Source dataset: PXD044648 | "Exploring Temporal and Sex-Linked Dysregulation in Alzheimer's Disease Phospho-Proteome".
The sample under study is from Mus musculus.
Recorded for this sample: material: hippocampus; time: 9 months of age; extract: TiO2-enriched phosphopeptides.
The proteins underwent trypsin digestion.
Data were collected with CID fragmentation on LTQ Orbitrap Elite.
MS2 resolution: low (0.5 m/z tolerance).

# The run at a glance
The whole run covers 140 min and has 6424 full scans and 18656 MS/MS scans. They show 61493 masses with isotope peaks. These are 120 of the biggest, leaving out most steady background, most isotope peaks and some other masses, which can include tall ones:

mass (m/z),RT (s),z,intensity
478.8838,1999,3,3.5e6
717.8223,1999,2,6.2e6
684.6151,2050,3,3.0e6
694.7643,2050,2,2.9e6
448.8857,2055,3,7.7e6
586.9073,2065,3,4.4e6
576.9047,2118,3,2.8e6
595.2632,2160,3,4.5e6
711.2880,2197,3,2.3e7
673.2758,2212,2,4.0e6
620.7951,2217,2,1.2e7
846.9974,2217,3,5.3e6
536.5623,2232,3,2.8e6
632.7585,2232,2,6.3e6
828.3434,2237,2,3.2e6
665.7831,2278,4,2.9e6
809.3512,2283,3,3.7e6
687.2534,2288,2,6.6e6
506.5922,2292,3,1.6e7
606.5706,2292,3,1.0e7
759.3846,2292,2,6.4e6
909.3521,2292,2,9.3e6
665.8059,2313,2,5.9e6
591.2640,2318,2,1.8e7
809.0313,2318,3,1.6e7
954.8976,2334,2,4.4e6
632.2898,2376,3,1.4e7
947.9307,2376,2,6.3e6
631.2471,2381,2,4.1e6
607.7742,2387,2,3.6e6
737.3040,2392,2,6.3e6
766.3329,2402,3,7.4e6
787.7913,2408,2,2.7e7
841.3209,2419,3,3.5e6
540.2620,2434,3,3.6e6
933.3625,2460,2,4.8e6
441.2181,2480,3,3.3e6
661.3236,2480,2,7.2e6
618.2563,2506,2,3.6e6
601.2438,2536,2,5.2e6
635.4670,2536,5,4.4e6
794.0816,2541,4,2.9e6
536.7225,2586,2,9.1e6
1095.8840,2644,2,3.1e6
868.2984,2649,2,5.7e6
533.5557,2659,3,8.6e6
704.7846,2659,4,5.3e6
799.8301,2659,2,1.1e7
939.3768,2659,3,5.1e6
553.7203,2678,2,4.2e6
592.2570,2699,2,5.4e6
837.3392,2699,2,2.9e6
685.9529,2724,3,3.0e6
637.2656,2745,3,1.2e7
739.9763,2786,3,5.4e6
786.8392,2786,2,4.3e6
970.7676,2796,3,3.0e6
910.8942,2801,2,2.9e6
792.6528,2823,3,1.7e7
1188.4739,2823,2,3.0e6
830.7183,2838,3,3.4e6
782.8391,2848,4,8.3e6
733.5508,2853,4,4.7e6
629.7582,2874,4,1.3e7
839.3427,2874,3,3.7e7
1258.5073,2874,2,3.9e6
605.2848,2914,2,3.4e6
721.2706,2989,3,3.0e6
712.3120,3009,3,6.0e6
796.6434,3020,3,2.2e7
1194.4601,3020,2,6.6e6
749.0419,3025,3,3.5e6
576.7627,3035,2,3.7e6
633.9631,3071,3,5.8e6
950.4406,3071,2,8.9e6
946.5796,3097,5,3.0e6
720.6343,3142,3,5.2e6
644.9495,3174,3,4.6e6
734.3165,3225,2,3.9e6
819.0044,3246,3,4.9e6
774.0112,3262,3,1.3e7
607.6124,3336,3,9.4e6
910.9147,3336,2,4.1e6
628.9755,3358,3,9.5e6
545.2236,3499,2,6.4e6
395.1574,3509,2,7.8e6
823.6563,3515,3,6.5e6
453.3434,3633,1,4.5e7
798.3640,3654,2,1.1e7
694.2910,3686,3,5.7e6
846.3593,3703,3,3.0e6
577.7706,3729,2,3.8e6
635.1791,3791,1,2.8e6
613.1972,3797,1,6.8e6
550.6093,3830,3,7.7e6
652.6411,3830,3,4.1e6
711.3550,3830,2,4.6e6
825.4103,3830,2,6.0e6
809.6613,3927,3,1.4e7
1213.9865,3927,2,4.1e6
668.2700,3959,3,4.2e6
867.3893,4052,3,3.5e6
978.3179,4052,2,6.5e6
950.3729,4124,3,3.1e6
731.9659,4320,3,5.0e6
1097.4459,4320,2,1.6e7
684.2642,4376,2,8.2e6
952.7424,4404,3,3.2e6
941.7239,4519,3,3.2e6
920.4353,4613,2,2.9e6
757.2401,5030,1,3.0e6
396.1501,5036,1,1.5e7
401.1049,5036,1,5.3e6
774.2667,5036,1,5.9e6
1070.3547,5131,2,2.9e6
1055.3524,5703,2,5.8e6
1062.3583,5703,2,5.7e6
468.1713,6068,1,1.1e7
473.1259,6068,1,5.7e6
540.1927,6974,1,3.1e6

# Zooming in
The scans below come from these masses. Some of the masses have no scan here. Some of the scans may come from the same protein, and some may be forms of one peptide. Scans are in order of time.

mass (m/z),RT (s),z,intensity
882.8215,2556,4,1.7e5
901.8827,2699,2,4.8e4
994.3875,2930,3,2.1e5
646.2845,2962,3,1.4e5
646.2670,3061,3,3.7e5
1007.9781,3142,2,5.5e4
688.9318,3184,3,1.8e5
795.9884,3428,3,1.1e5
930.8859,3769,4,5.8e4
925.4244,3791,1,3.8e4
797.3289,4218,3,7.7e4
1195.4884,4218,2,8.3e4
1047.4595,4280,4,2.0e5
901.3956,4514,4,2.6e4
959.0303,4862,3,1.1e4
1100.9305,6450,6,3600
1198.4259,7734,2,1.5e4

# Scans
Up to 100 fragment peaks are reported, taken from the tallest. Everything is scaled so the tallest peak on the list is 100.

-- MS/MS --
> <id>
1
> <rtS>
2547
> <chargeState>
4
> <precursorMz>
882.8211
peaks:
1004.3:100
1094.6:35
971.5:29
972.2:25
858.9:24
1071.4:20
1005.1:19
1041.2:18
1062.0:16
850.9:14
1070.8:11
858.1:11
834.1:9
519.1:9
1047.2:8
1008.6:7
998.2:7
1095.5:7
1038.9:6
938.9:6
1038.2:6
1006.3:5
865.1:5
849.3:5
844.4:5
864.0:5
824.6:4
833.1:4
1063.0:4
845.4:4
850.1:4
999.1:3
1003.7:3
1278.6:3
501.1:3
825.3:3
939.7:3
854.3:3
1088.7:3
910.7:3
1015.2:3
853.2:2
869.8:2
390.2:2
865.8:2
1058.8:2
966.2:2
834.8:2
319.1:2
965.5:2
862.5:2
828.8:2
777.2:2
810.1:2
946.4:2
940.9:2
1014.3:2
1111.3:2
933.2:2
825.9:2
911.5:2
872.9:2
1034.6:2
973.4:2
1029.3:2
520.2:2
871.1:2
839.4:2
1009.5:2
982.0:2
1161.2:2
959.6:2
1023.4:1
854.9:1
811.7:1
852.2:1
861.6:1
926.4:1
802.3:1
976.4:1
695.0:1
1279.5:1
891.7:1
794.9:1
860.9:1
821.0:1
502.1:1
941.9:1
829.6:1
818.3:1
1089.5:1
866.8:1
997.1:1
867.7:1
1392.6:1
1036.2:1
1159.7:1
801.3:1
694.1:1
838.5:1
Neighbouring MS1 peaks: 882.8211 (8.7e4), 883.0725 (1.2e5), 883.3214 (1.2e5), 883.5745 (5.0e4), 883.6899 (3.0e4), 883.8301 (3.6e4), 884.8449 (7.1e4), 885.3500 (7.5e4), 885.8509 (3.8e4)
Annotation:
mz,ion
319.1,b3
390.2,b4
519.1,b5
520.2,b5 isotope
844.4,b8
1004.3,y27 3+
1041.2,y28-H2O 3+
1047.2,y28 3+
1094.6,y30 3+
1278.6,y23 2+
Best candidate: SC[+57.0215]AAEPEVEPEAHEGDGDKKGS[+79.9663]AEGS[+79.9663]S[+79.9663]DEEGK
Confidence: leaning, 80%
Other possibilities: none found
From: Hepatoma-derived growth factor (Hdgf, P51859), if the peptide is right

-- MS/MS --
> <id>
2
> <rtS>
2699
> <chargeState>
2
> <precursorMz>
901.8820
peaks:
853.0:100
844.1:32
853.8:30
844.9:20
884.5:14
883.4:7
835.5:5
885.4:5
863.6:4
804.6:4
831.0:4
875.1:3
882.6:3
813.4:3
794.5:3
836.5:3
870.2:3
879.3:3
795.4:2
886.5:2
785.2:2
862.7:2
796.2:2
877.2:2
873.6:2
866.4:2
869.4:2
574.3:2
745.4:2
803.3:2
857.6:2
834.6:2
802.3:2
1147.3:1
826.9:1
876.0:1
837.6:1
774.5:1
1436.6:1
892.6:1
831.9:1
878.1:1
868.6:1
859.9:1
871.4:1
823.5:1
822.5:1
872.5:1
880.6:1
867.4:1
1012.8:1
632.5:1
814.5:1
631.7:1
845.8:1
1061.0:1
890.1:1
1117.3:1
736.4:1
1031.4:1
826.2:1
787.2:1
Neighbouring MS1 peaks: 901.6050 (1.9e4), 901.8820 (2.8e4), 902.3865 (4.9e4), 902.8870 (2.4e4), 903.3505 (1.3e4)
Annotation:
mz,ion
785.2,b7
794.5,y14 2+
802.3,b8-H3PO4
853.0,parent-H3PO4 2+
883.4,b8-NH3
Best candidate: NTS[+79.9663]ASDEDERLSVGSR
Confidence: tentative, 50%
Other possibilities: NTSAS[+79.9663]DEDERLSVGSR, tentative, 50%
The peaks do not settle the modification site.
From: Isoform 2 of Leucine-rich repeat flightless-interacting protein 1 (Lrrfip1, Q3UZ39-2) (or a close relative)

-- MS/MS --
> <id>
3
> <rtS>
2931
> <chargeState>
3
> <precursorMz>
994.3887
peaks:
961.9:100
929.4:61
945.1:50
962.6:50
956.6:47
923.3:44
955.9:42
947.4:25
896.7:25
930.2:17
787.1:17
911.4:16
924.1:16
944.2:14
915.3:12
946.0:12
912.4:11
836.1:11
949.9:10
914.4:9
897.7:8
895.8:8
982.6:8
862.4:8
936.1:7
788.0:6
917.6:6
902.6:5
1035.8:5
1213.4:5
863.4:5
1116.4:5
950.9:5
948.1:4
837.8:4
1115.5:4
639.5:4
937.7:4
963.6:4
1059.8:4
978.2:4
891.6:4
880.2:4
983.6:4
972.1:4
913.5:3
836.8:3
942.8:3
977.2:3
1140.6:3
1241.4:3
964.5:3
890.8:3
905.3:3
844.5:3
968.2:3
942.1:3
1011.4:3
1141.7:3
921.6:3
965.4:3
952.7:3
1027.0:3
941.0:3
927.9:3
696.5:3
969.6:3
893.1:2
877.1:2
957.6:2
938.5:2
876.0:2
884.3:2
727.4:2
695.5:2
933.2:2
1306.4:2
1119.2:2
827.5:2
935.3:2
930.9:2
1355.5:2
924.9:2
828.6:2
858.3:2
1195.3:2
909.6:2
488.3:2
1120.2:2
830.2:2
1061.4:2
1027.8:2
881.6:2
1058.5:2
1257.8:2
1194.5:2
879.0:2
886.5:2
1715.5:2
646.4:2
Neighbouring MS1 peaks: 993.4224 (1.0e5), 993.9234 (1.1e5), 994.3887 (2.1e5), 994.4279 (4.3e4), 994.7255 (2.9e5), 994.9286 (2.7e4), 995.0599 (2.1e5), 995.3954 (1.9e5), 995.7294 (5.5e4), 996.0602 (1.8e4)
Annotation:
mz,ion
646.4,b6
727.4,y6
787.1,y15-H3PO4 2+ or y14 2+
836.1,y15 2+
862.4,b8
863.4,b8 isotope
911.4,y8
912.4,y8 isotope
921.6,b15 2+
955.9,b16-H2O 2+
961.9,parent-H3PO4 3+
982.6,y9
983.6,y9 isotope
1140.6,y11
1213.4,b11-H3PO4
Best candidate: SRDESASETS[+79.9663]T[+79.9663]PS[+79.9663]EHSAAPSPQVEVR
Confidence: doubtful, 20%
Other possibilities: SRDESASET[+79.9663]S[+79.9663]TPS[+79.9663]EHSAAPSPQVEVR, doubtful, 10%; SRDESASETS[+79.9663]T[+79.9663]PSEHSAAPS[+79.9663]PQVEVR, doubtful, 10%; SRDESASET[+79.9663]S[+79.9663]TPSEHSAAPS[+79.9663]PQVEVR, doubtful, 5%
The peaks do not settle the modification site.
From: Unconventional myosin-XVIIIa (Myo18a, Q9JMH9), if the peptide is right

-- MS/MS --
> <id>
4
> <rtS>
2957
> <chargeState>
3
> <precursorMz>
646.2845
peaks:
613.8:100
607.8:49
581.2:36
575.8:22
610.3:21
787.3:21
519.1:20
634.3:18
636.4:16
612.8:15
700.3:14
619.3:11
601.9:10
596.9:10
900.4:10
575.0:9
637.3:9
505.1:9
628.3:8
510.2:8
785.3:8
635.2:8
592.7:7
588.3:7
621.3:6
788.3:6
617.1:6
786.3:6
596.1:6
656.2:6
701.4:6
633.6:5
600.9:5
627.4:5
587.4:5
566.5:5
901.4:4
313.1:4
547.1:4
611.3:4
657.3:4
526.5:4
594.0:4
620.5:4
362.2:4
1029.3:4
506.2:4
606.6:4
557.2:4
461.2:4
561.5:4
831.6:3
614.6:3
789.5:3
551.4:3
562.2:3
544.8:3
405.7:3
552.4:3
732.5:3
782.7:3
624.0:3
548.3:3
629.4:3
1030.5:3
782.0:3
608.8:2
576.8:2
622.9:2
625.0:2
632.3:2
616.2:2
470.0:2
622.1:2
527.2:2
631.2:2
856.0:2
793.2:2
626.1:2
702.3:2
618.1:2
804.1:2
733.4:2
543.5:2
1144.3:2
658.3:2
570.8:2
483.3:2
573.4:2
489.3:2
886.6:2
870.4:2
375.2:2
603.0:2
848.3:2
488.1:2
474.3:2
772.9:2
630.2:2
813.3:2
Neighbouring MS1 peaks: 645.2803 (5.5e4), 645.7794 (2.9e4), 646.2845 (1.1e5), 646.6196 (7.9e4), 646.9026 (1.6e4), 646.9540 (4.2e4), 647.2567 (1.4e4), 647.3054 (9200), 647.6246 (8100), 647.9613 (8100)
Annotation:
mz,ion
313.1,b3-H3PO4
362.2,b6-H3PO4 2+
405.7,b7-H3PO4 2+
519.1,b8 2+
575.8,b9 2+
610.3,b10-H2O 2+
613.8,parent-H3PO4 3+
619.3,b10 2+
700.3,y6
701.4,y6 isotope
787.3,y7
788.3,y7 isotope
900.4,y8
901.4,y8 isotope
Best candidate: S[+79.9663]SRRSS[+79.9663]SELSPEVVEK
Confidence: doubtful, 20%
Other possibilities: S[+79.9663]SRRS[+79.9663]SSELSPEVVEK, doubtful, 15%; SS[+79.9663]RRSS[+79.9663]SELSPEVVEK, doubtful, 15%; SS[+79.9663]RRS[+79.9663]SSELSPEVVEK, doubtful, 15%
The peaks do not settle the modification site.
From: Serine/arginine repetitive matrix protein 2 (Srrm2, Q8BTI8), if the peptide is right

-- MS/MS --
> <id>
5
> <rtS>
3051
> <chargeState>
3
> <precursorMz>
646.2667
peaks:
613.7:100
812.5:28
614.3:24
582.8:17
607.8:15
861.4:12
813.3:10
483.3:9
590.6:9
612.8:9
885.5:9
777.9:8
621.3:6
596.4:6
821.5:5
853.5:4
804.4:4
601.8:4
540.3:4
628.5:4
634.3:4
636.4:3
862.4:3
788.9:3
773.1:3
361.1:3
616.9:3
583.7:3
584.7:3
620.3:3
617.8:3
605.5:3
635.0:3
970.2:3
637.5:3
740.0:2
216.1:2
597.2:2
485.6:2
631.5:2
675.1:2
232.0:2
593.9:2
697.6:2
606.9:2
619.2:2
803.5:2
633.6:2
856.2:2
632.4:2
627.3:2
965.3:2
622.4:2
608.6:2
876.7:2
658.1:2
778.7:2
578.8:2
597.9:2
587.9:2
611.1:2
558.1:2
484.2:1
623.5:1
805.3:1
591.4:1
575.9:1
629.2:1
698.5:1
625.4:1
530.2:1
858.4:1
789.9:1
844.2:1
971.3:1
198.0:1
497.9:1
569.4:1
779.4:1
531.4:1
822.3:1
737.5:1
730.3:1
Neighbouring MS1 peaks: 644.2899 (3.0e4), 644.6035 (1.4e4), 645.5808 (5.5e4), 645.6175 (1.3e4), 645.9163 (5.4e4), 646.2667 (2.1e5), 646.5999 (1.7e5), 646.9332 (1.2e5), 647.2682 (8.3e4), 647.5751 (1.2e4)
Annotation:
mz,ion
216.1,b2
232.0,y2
361.1,y3
582.8,y10 2+
613.7,parent-H3PO4 3+
614.3,y5-H2O
675.1,b6-H3PO4
740.0,b13-H3PO4 2+
777.9,y13 2+
788.9,b13 2+
804.4,b14-H3PO4 2+
812.5,y14-H3PO4 2+
853.5,b14 2+
861.4,y14 2+
Best candidate: SKS[+79.9663]C[+57.0215]DDGLNTFRDEGR
Confidence: fairly confident, 85%
Other possibilities: S[+79.9663]KSC[+57.0215]DDGLNTFRDEGR, doubtful, 15%
The peaks do not settle the modification site.
From: Rho GTPase-activating protein 23 (Arhgap23, Q69ZH9)

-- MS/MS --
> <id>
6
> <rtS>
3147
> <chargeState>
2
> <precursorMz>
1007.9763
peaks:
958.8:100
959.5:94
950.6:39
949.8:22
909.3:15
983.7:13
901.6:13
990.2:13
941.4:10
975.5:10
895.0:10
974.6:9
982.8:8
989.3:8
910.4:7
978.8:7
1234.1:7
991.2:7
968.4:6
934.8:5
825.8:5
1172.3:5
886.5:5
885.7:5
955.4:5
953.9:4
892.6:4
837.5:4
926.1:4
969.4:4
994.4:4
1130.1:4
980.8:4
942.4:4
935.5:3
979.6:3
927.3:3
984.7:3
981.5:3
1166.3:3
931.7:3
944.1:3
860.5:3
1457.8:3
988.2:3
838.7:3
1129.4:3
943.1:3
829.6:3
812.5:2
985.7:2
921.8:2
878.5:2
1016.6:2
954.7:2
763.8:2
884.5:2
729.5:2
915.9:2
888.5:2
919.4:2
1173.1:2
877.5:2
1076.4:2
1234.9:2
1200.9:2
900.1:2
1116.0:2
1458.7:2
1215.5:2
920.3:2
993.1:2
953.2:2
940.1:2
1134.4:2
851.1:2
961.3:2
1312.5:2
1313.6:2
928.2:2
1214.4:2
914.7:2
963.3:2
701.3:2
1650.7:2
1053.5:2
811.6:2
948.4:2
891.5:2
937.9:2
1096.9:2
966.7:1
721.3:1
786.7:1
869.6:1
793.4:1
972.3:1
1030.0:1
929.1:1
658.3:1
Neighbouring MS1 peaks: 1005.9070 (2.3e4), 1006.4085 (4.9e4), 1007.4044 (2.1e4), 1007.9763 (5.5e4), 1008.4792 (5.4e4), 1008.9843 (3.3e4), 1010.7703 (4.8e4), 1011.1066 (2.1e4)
Annotation:
mz,ion
658.3,b6-H3PO4
860.5,y8
884.5,b7
901.6,y16-H3PO4 2+ or b8-H3PO4
941.4,y16-H2O 2+
950.6,y16 2+
958.8,parent-H3PO4 2+
1016.6,y9
Best candidate: DKFS[+79.9663]PTQDRPESSTVLK
Confidence: leaning, 75%
Other possibilities: DKFSPTQDRPESS[+79.9663]TVLK, doubtful, 10%; DKFSPTQDRPES[+79.9663]STVLK, doubtful, 10%
The peaks do not settle the modification site.
From: Serine/arginine repetitive matrix protein 2 (Srrm2, Q8BTI8)

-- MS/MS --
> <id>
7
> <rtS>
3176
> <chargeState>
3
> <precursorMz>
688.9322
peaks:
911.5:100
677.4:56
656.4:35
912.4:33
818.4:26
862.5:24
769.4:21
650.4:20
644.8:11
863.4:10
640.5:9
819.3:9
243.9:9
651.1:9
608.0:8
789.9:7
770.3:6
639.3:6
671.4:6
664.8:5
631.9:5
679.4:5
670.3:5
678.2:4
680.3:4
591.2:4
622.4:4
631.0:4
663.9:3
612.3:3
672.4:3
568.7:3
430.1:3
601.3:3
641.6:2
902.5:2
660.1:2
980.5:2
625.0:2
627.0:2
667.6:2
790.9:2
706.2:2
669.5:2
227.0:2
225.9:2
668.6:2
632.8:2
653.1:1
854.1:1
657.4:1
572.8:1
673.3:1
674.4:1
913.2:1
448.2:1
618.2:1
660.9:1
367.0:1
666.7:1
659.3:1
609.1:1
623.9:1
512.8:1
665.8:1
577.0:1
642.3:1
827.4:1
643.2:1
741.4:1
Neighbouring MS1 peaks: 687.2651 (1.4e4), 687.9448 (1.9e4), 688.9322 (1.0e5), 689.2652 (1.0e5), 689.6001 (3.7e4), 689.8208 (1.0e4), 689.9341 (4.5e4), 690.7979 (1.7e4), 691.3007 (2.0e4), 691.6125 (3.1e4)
Annotation:
mz,ion
430.1,b3
601.3,b10-H3PO4 2+
644.8,y16-H2O 3+
650.4,b10 2+
651.1,y16 3+
656.4,parent-H3PO4 3+
769.4,y14-H3PO4 2+
789.9,y13 2+
818.4,y14 2+
862.5,y15-H3PO4 2+
911.5,y15 2+
Best candidate: DQWGS[+79.9663]EEEEEAGGYRDK
Confidence: confident, 99%
Other possibilities: none found
From: Cdc42 effector protein 4 (Cdc42ep4, Q9JM96)

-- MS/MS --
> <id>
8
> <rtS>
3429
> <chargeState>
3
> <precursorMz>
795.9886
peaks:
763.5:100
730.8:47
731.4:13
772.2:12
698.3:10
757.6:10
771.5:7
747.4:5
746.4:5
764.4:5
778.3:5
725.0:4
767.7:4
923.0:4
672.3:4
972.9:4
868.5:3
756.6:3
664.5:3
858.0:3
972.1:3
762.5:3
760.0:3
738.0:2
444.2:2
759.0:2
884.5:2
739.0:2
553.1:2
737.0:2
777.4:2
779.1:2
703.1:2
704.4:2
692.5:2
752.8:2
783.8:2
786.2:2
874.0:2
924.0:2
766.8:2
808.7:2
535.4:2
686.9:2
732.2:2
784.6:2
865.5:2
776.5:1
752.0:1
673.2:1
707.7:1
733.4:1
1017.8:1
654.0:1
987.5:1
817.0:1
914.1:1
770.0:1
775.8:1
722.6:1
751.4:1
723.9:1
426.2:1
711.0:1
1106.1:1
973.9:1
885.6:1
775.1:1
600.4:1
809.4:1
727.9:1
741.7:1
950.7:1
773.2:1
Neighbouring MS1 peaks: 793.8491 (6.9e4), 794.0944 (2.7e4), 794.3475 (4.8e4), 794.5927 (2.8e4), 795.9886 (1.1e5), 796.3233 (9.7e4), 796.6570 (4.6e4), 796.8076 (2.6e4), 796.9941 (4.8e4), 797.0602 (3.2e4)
Annotation:
mz,ion
444.2,y4
553.1,b5
664.5,y12 2+
672.3,y6
673.2,y6 isotope
756.6,y14-H3PO4 2+
763.5,parent-H3PO4 3+
771.5,y7
777.4,b7
858.0,b15 2+
868.5,y16-H3PO4 2+
884.5,y8
885.6,y8 isotope
923.0,b17-H3PO4 2+
972.1,b17 2+
Best candidate: KGS[+79.9663]AEGS[+79.9663]S[+79.9663]DEEGKLVIDEPAK
Confidence: fairly confident, 90%
Other possibilities: none found
From: Hepatoma-derived growth factor (Hdgf, P51859)

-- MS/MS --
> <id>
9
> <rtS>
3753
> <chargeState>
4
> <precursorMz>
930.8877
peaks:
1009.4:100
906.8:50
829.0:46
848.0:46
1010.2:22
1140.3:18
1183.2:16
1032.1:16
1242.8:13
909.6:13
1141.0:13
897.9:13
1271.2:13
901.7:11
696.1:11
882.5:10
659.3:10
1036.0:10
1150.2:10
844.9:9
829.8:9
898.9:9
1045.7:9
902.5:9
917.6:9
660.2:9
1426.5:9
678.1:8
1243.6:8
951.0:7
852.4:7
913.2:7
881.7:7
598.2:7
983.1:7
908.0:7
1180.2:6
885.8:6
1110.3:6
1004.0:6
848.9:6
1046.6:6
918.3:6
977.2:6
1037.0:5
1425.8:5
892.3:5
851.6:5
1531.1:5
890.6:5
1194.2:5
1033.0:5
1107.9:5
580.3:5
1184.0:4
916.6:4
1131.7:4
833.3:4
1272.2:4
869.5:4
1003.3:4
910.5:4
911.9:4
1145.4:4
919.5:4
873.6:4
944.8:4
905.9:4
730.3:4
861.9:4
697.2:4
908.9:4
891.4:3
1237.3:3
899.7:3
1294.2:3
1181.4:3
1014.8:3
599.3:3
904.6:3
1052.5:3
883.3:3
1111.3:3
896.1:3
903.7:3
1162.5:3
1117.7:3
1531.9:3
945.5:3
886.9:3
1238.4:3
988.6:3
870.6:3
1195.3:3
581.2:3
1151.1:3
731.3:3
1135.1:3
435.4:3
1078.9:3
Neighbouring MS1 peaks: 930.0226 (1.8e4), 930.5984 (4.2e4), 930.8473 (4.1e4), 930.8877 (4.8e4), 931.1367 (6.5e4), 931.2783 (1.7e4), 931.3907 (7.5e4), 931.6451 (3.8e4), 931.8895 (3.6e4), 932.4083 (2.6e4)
Annotation:
mz,ion
598.2,b6-H3PO4
599.3,b6-H3PO4 isotope
659.3,y6
678.1,b6-H2O
696.1,b6
697.2,b6 isotope
730.3,y7
829.0,y23 3+
848.0,y24 3+
906.8,parent-H3PO4 4+
909.6,y26 3+
988.6,y9
1009.4,y29 3+
1045.7,y19 2+
1183.2,b23-H3PO4 2+
1194.2,y22 2+
1237.3,b12
1238.4,b12 isotope
1242.8,y23 2+
1271.2,y24 2+
Best candidate: NST[+79.9663]PSEPDSGQGPPAEEEEGEEEAAKEEAEAQGVR
Confidence: tentative, 50%
Other possibilities: NS[+79.9663]TPSEPDSGQGPPAEEEEGEEEAAKEEAEAQGVR, doubtful, 25%; NSTPS[+79.9663]EPDSGQGPPAEEEEGEEEAAKEEAEAQGVR, doubtful, 10%
The peaks do not settle the modification site.
From: Hepatoma-derived growth factor (Hdgf, P51859)

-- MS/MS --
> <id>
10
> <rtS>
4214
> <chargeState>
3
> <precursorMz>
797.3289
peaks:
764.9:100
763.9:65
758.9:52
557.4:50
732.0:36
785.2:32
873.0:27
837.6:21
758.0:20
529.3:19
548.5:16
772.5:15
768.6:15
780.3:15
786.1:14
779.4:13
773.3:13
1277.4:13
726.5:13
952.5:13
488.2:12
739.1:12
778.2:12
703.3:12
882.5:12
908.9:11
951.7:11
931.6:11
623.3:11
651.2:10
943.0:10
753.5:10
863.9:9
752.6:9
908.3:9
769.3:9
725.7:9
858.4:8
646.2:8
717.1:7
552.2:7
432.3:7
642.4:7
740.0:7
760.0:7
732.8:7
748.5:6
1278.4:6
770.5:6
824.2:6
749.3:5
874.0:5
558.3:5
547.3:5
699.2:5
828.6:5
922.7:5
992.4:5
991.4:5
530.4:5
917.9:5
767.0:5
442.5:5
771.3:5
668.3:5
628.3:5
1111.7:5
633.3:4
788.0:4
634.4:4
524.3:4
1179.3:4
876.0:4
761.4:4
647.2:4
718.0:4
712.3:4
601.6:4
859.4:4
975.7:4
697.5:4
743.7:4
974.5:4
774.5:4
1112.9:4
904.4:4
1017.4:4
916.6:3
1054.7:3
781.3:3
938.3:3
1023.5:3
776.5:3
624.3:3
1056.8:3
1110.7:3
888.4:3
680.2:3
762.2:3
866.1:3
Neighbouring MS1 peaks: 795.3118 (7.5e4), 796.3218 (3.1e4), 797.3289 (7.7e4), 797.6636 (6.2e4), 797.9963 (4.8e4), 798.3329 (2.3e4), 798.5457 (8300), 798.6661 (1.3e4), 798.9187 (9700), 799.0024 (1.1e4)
Annotation:
mz,ion
432.3,y4
488.2,b5
529.3,y5
530.4,y5 isotope
548.5,y11-H2O 2+
557.4,y11 2+
628.3,b7-H2O
642.4,y6
646.2,b7
647.2,b7 isotope
758.0,b15-H2O 2+
764.9,parent-H3PO4 3+
837.6,y15 2+
858.4,y8
873.0,y16 2+
882.5,b18-H3PO4 2+
908.3,y17 2+
931.6,b18 2+
943.0,y18-H2O 2+
951.7,y18 2+
1179.3,b12-H3PO4
1277.4,b12
1278.4,b12 isotope
Best candidate: SDDGLSAAS[+79.9663]S[+79.9663]PEPGTSELPGDLK
Confidence: fairly confident, 95%
Other possibilities: none found
From: B-cell lymphoma/leukemia 11B (Bcl11b, Q99PV8)

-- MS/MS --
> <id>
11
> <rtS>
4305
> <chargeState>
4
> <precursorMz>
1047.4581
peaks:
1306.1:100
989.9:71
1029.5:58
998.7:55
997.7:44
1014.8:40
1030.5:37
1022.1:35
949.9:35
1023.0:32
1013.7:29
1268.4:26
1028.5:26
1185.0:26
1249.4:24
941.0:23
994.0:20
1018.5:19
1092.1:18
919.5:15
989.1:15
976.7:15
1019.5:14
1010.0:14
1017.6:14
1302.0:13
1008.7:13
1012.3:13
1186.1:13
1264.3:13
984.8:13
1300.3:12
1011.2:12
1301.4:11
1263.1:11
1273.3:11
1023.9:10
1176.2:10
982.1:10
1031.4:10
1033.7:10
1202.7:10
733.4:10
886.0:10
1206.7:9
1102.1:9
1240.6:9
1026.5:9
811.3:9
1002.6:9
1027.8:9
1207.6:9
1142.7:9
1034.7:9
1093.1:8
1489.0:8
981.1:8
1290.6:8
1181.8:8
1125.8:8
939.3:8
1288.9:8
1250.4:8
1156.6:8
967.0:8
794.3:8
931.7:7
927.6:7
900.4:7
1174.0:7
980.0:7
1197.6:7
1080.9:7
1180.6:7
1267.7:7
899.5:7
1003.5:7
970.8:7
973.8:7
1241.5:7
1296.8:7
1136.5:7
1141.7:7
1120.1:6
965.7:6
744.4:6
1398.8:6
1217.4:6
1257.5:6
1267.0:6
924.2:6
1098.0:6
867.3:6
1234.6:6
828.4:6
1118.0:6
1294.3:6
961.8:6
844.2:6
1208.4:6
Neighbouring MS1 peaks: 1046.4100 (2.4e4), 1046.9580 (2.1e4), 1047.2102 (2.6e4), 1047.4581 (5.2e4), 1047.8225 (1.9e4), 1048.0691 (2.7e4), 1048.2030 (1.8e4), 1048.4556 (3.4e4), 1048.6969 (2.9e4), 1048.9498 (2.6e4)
Annotation: no assignments
Best candidate: none found

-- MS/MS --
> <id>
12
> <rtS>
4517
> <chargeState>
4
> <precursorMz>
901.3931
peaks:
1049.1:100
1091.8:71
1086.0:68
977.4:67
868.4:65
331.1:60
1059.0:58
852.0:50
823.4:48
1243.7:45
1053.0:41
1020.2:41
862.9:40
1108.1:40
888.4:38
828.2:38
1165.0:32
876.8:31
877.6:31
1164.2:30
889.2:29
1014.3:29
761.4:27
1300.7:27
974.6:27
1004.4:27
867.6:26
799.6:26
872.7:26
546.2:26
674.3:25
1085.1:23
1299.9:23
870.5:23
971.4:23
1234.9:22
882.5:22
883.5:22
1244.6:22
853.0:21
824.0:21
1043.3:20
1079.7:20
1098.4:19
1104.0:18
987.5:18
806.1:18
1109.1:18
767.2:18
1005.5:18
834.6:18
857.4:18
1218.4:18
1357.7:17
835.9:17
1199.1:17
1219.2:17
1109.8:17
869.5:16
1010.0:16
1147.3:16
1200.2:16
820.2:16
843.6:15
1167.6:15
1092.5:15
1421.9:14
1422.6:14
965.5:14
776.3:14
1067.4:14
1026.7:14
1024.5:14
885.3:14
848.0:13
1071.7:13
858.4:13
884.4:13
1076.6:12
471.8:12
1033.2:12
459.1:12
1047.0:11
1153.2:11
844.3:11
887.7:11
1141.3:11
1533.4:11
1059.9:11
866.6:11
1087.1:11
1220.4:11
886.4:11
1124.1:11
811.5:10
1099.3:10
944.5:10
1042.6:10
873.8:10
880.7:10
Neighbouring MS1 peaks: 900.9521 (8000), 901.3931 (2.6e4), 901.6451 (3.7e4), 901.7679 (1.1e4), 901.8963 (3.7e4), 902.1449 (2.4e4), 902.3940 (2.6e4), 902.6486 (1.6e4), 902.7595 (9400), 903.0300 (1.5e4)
Annotation:
mz,ion
331.1,y3
459.1,y4
546.2,y5
674.3,y6
761.4,y7
828.2,y16 2+
876.8,parent-H3PO4 4+
974.6,b16 2+
1004.4,y9
1005.5,y9 isotope
1085.1,y20 2+
1108.1,b19 2+
1243.7,b22 2+
1357.7,b24 2+
1421.9,b25 2+
1533.4,b13
Best candidate: EM[+15.9949]PGS[+79.9663]NIESS[+79.9663]PEVEERPAVLSALDQSQSQPSK
Confidence: tentative, 50%
Other possibilities: EM[+15.9949]PGSNIES[+79.9663]S[+79.9663]PEVEERPAVLSALDQSQSQPSK, doubtful, 30%; EM[+15.9949]PGS[+79.9663]NIES[+79.9663]SPEVEERPAVLSALDQSQSQPSK, doubtful, 15%
The peaks do not settle the modification site.
From: Serine/arginine repetitive matrix protein 2 (Srrm2, Q8BTI8)

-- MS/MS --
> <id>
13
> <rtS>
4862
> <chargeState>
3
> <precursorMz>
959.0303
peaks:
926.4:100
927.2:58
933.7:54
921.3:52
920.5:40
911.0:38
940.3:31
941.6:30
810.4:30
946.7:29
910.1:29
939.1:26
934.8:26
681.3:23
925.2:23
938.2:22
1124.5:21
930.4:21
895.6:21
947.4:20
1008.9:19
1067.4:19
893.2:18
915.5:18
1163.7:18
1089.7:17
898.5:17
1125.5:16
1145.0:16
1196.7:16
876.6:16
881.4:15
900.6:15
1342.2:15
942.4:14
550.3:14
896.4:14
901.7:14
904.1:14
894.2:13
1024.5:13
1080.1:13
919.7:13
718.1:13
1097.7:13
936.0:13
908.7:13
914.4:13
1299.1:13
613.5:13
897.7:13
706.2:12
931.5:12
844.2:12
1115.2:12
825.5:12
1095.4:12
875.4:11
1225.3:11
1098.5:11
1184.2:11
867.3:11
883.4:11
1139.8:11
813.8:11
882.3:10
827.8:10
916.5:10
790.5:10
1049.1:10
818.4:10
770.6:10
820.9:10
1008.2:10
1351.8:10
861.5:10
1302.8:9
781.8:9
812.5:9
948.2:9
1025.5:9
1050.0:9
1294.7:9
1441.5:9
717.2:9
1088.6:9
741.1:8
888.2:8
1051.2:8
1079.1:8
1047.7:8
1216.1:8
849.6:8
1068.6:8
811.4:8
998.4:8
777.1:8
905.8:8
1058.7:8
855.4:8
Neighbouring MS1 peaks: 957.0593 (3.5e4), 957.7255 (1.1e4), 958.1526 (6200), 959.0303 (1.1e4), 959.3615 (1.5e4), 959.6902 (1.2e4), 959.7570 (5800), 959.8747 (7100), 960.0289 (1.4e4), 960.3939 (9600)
Annotation:
mz,ion
550.3,y4
681.3,y5
770.6,y15 2+
810.4,y6
811.4,y6 isotope
820.9,y16 2+
881.4,y7
882.3,y7 isotope
926.4,parent-H3PO4 3+
933.7,b18 2+
1049.1,b21-H3PO4 2+
1067.4,y9
1068.6,y9 isotope
1124.5,y10
1125.5,y10 isotope
Best candidate: VQEAQDS[+79.9663]DS[+79.9663]DTEGGATGGEAEMDFLR
Confidence: leaning, 65%
Other possibilities: VQEAQDS[+79.9663]DSDT[+79.9663]EGGATGGEAEMDFLR, doubtful, 20%; VQEAQDSDS[+79.9663]DT[+79.9663]EGGATGGEAEMDFLR, doubtful, 5%
The peaks do not settle the modification site.
From: NAD-dependent protein deacetylase sirtuin-2 (Sirt2, Q8VDQ8)

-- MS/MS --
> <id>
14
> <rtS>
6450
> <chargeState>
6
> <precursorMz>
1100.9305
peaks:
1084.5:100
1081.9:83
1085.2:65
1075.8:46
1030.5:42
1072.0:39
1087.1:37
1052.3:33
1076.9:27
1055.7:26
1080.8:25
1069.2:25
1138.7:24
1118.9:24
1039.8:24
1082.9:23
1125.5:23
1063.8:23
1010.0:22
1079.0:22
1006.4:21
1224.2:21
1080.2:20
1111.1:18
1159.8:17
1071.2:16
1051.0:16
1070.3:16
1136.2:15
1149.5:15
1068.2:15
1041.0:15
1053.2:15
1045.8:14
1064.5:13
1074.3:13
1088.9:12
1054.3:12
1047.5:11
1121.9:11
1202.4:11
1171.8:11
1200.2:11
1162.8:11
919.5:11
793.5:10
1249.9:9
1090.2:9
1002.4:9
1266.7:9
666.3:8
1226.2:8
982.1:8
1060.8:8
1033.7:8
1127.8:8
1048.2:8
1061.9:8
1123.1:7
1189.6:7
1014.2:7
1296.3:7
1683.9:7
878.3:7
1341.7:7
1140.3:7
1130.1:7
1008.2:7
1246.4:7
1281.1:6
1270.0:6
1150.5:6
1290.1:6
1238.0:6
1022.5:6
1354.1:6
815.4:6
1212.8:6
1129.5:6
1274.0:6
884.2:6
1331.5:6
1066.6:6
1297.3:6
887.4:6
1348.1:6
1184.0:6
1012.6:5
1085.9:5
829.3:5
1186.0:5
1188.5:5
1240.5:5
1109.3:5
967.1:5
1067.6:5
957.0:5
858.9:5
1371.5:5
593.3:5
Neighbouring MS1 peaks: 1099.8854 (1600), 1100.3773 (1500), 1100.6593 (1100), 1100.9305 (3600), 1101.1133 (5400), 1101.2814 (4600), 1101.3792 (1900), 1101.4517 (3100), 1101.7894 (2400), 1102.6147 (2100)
Annotation: no assignments
Best candidate: no peptide assigned

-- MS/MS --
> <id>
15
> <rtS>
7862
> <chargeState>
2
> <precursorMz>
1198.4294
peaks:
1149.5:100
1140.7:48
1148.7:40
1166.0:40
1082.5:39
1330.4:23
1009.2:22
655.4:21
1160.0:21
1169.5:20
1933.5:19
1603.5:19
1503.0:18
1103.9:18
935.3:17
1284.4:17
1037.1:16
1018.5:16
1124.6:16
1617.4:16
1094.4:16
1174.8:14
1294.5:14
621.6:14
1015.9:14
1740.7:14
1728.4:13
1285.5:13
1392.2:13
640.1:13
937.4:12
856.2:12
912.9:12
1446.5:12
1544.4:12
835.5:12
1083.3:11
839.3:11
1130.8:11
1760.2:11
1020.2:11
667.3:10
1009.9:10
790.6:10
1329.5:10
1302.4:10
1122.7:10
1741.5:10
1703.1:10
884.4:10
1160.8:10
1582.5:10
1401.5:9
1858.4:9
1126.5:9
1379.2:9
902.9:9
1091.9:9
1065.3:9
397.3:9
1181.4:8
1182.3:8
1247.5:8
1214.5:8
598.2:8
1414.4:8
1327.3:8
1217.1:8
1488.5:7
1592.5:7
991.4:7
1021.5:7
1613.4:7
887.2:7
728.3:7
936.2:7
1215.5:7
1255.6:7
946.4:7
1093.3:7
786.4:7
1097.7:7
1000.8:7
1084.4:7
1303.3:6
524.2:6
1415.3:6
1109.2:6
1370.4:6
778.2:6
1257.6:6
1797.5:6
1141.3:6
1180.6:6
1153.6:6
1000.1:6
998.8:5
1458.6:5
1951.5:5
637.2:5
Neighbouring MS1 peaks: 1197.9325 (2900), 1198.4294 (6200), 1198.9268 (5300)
Annotation:
mz,ion
524.2,y5
1037.1,y10
1148.7,parent-H3PO4 2+
1582.5,b17
1933.5,y20
Best candidate: LSSSSSSESASSSSSGS[+79.9663]SSDSSDSE isolated at M+1
Confidence: doubtful, 15%
Other possibilities: LSSSSSSESASSSSSGSS[+79.9663]SDSSDSE isolated at M+1, doubtful, 10%
The peaks do not settle the modification site.
From: Bromodomain-containing protein 3 (Brd3, Q8K2F0), if the peptide is right

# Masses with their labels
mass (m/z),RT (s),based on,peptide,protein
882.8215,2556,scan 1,SC[+57.0215]AAEPEVEPEAHEGDGDKKGS[+79.9663]AEGS[+79.9663]S[+79.9663]DEEGK (uncertain),"Hdgf, if the peptide is right"
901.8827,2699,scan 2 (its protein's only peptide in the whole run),NTS[+79.9663]ASDEDERLSVGSR (site uncertain),Lrrfip1 (or a close relative) (rests on one peptide)
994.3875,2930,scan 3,SRDESASETS[+79.9663]T[+79.9663]PS[+79.9663]EHSAAPSPQVEVR (only a guess),"Myo18a, if the peptide is right"
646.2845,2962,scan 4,S[+79.9663]SRRSS[+79.9663]SELSPEVVEK (only a guess),"Srrm2, if the peptide is right"
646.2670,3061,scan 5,SKS[+79.9663]C[+57.0215]DDGLNTFRDEGR (site uncertain),Arhgap23
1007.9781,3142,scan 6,DKFS[+79.9663]PTQDRPESSTVLK (site uncertain),Srrm2
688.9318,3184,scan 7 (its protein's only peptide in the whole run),DQWGS[+79.9663]EEEEEAGGYRDK,Cdc42ep4 (rests on one peptide)
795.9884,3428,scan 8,KGS[+79.9663]AEGS[+79.9663]S[+79.9663]DEEGKLVIDEPAK,Hdgf
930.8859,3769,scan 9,NST[+79.9663]PSEPDSGQGPPAEEEEGEEEAAKEEAEAQGVR (site uncertain),Hdgf
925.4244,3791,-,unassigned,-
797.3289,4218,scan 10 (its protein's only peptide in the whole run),SDDGLSAAS[+79.9663]S[+79.9663]PEPGTSELPGDLK,Bcl11b (rests on one peptide)
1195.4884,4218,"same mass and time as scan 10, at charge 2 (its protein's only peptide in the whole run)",SDDGLSAAS[+79.9663]S[+79.9663]PEPGTSELPGDLK,Bcl11b (rests on one peptide)
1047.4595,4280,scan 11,unassigned,-
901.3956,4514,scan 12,EM[+15.9949]PGS[+79.9663]NIESS[+79.9663]PEVEERPAVLSALDQSQSQPSK (site uncertain),Srrm2
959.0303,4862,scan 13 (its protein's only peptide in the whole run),VQEAQDS[+79.9663]DS[+79.9663]DTEGGATGGEAEMDFLR (site uncertain),Sirt2 (rests on one peptide)
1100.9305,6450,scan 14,unassigned,-
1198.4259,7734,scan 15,LSSSSSSESASSSSSGS[+79.9663]SSDSSDSE isolated at M+1 (only a guess),"Brd3, if the peptide is right"

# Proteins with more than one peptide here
- Scans 6 and 12: 2 peptides of Serine/arginine repetitive matrix protein 2 (Srrm2, Q8BTI8). These scans cover residues 1148-1164 and 1221-1252 of its 2703 residues. Scan 4 may belong here too.
- Scans 8 and 9: 2 peptides of Hepatoma-derived growth factor (Hdgf, P51859). These scans cover residues 126-146 and 198-232 of its 237 residues. Scan 1 may belong here too.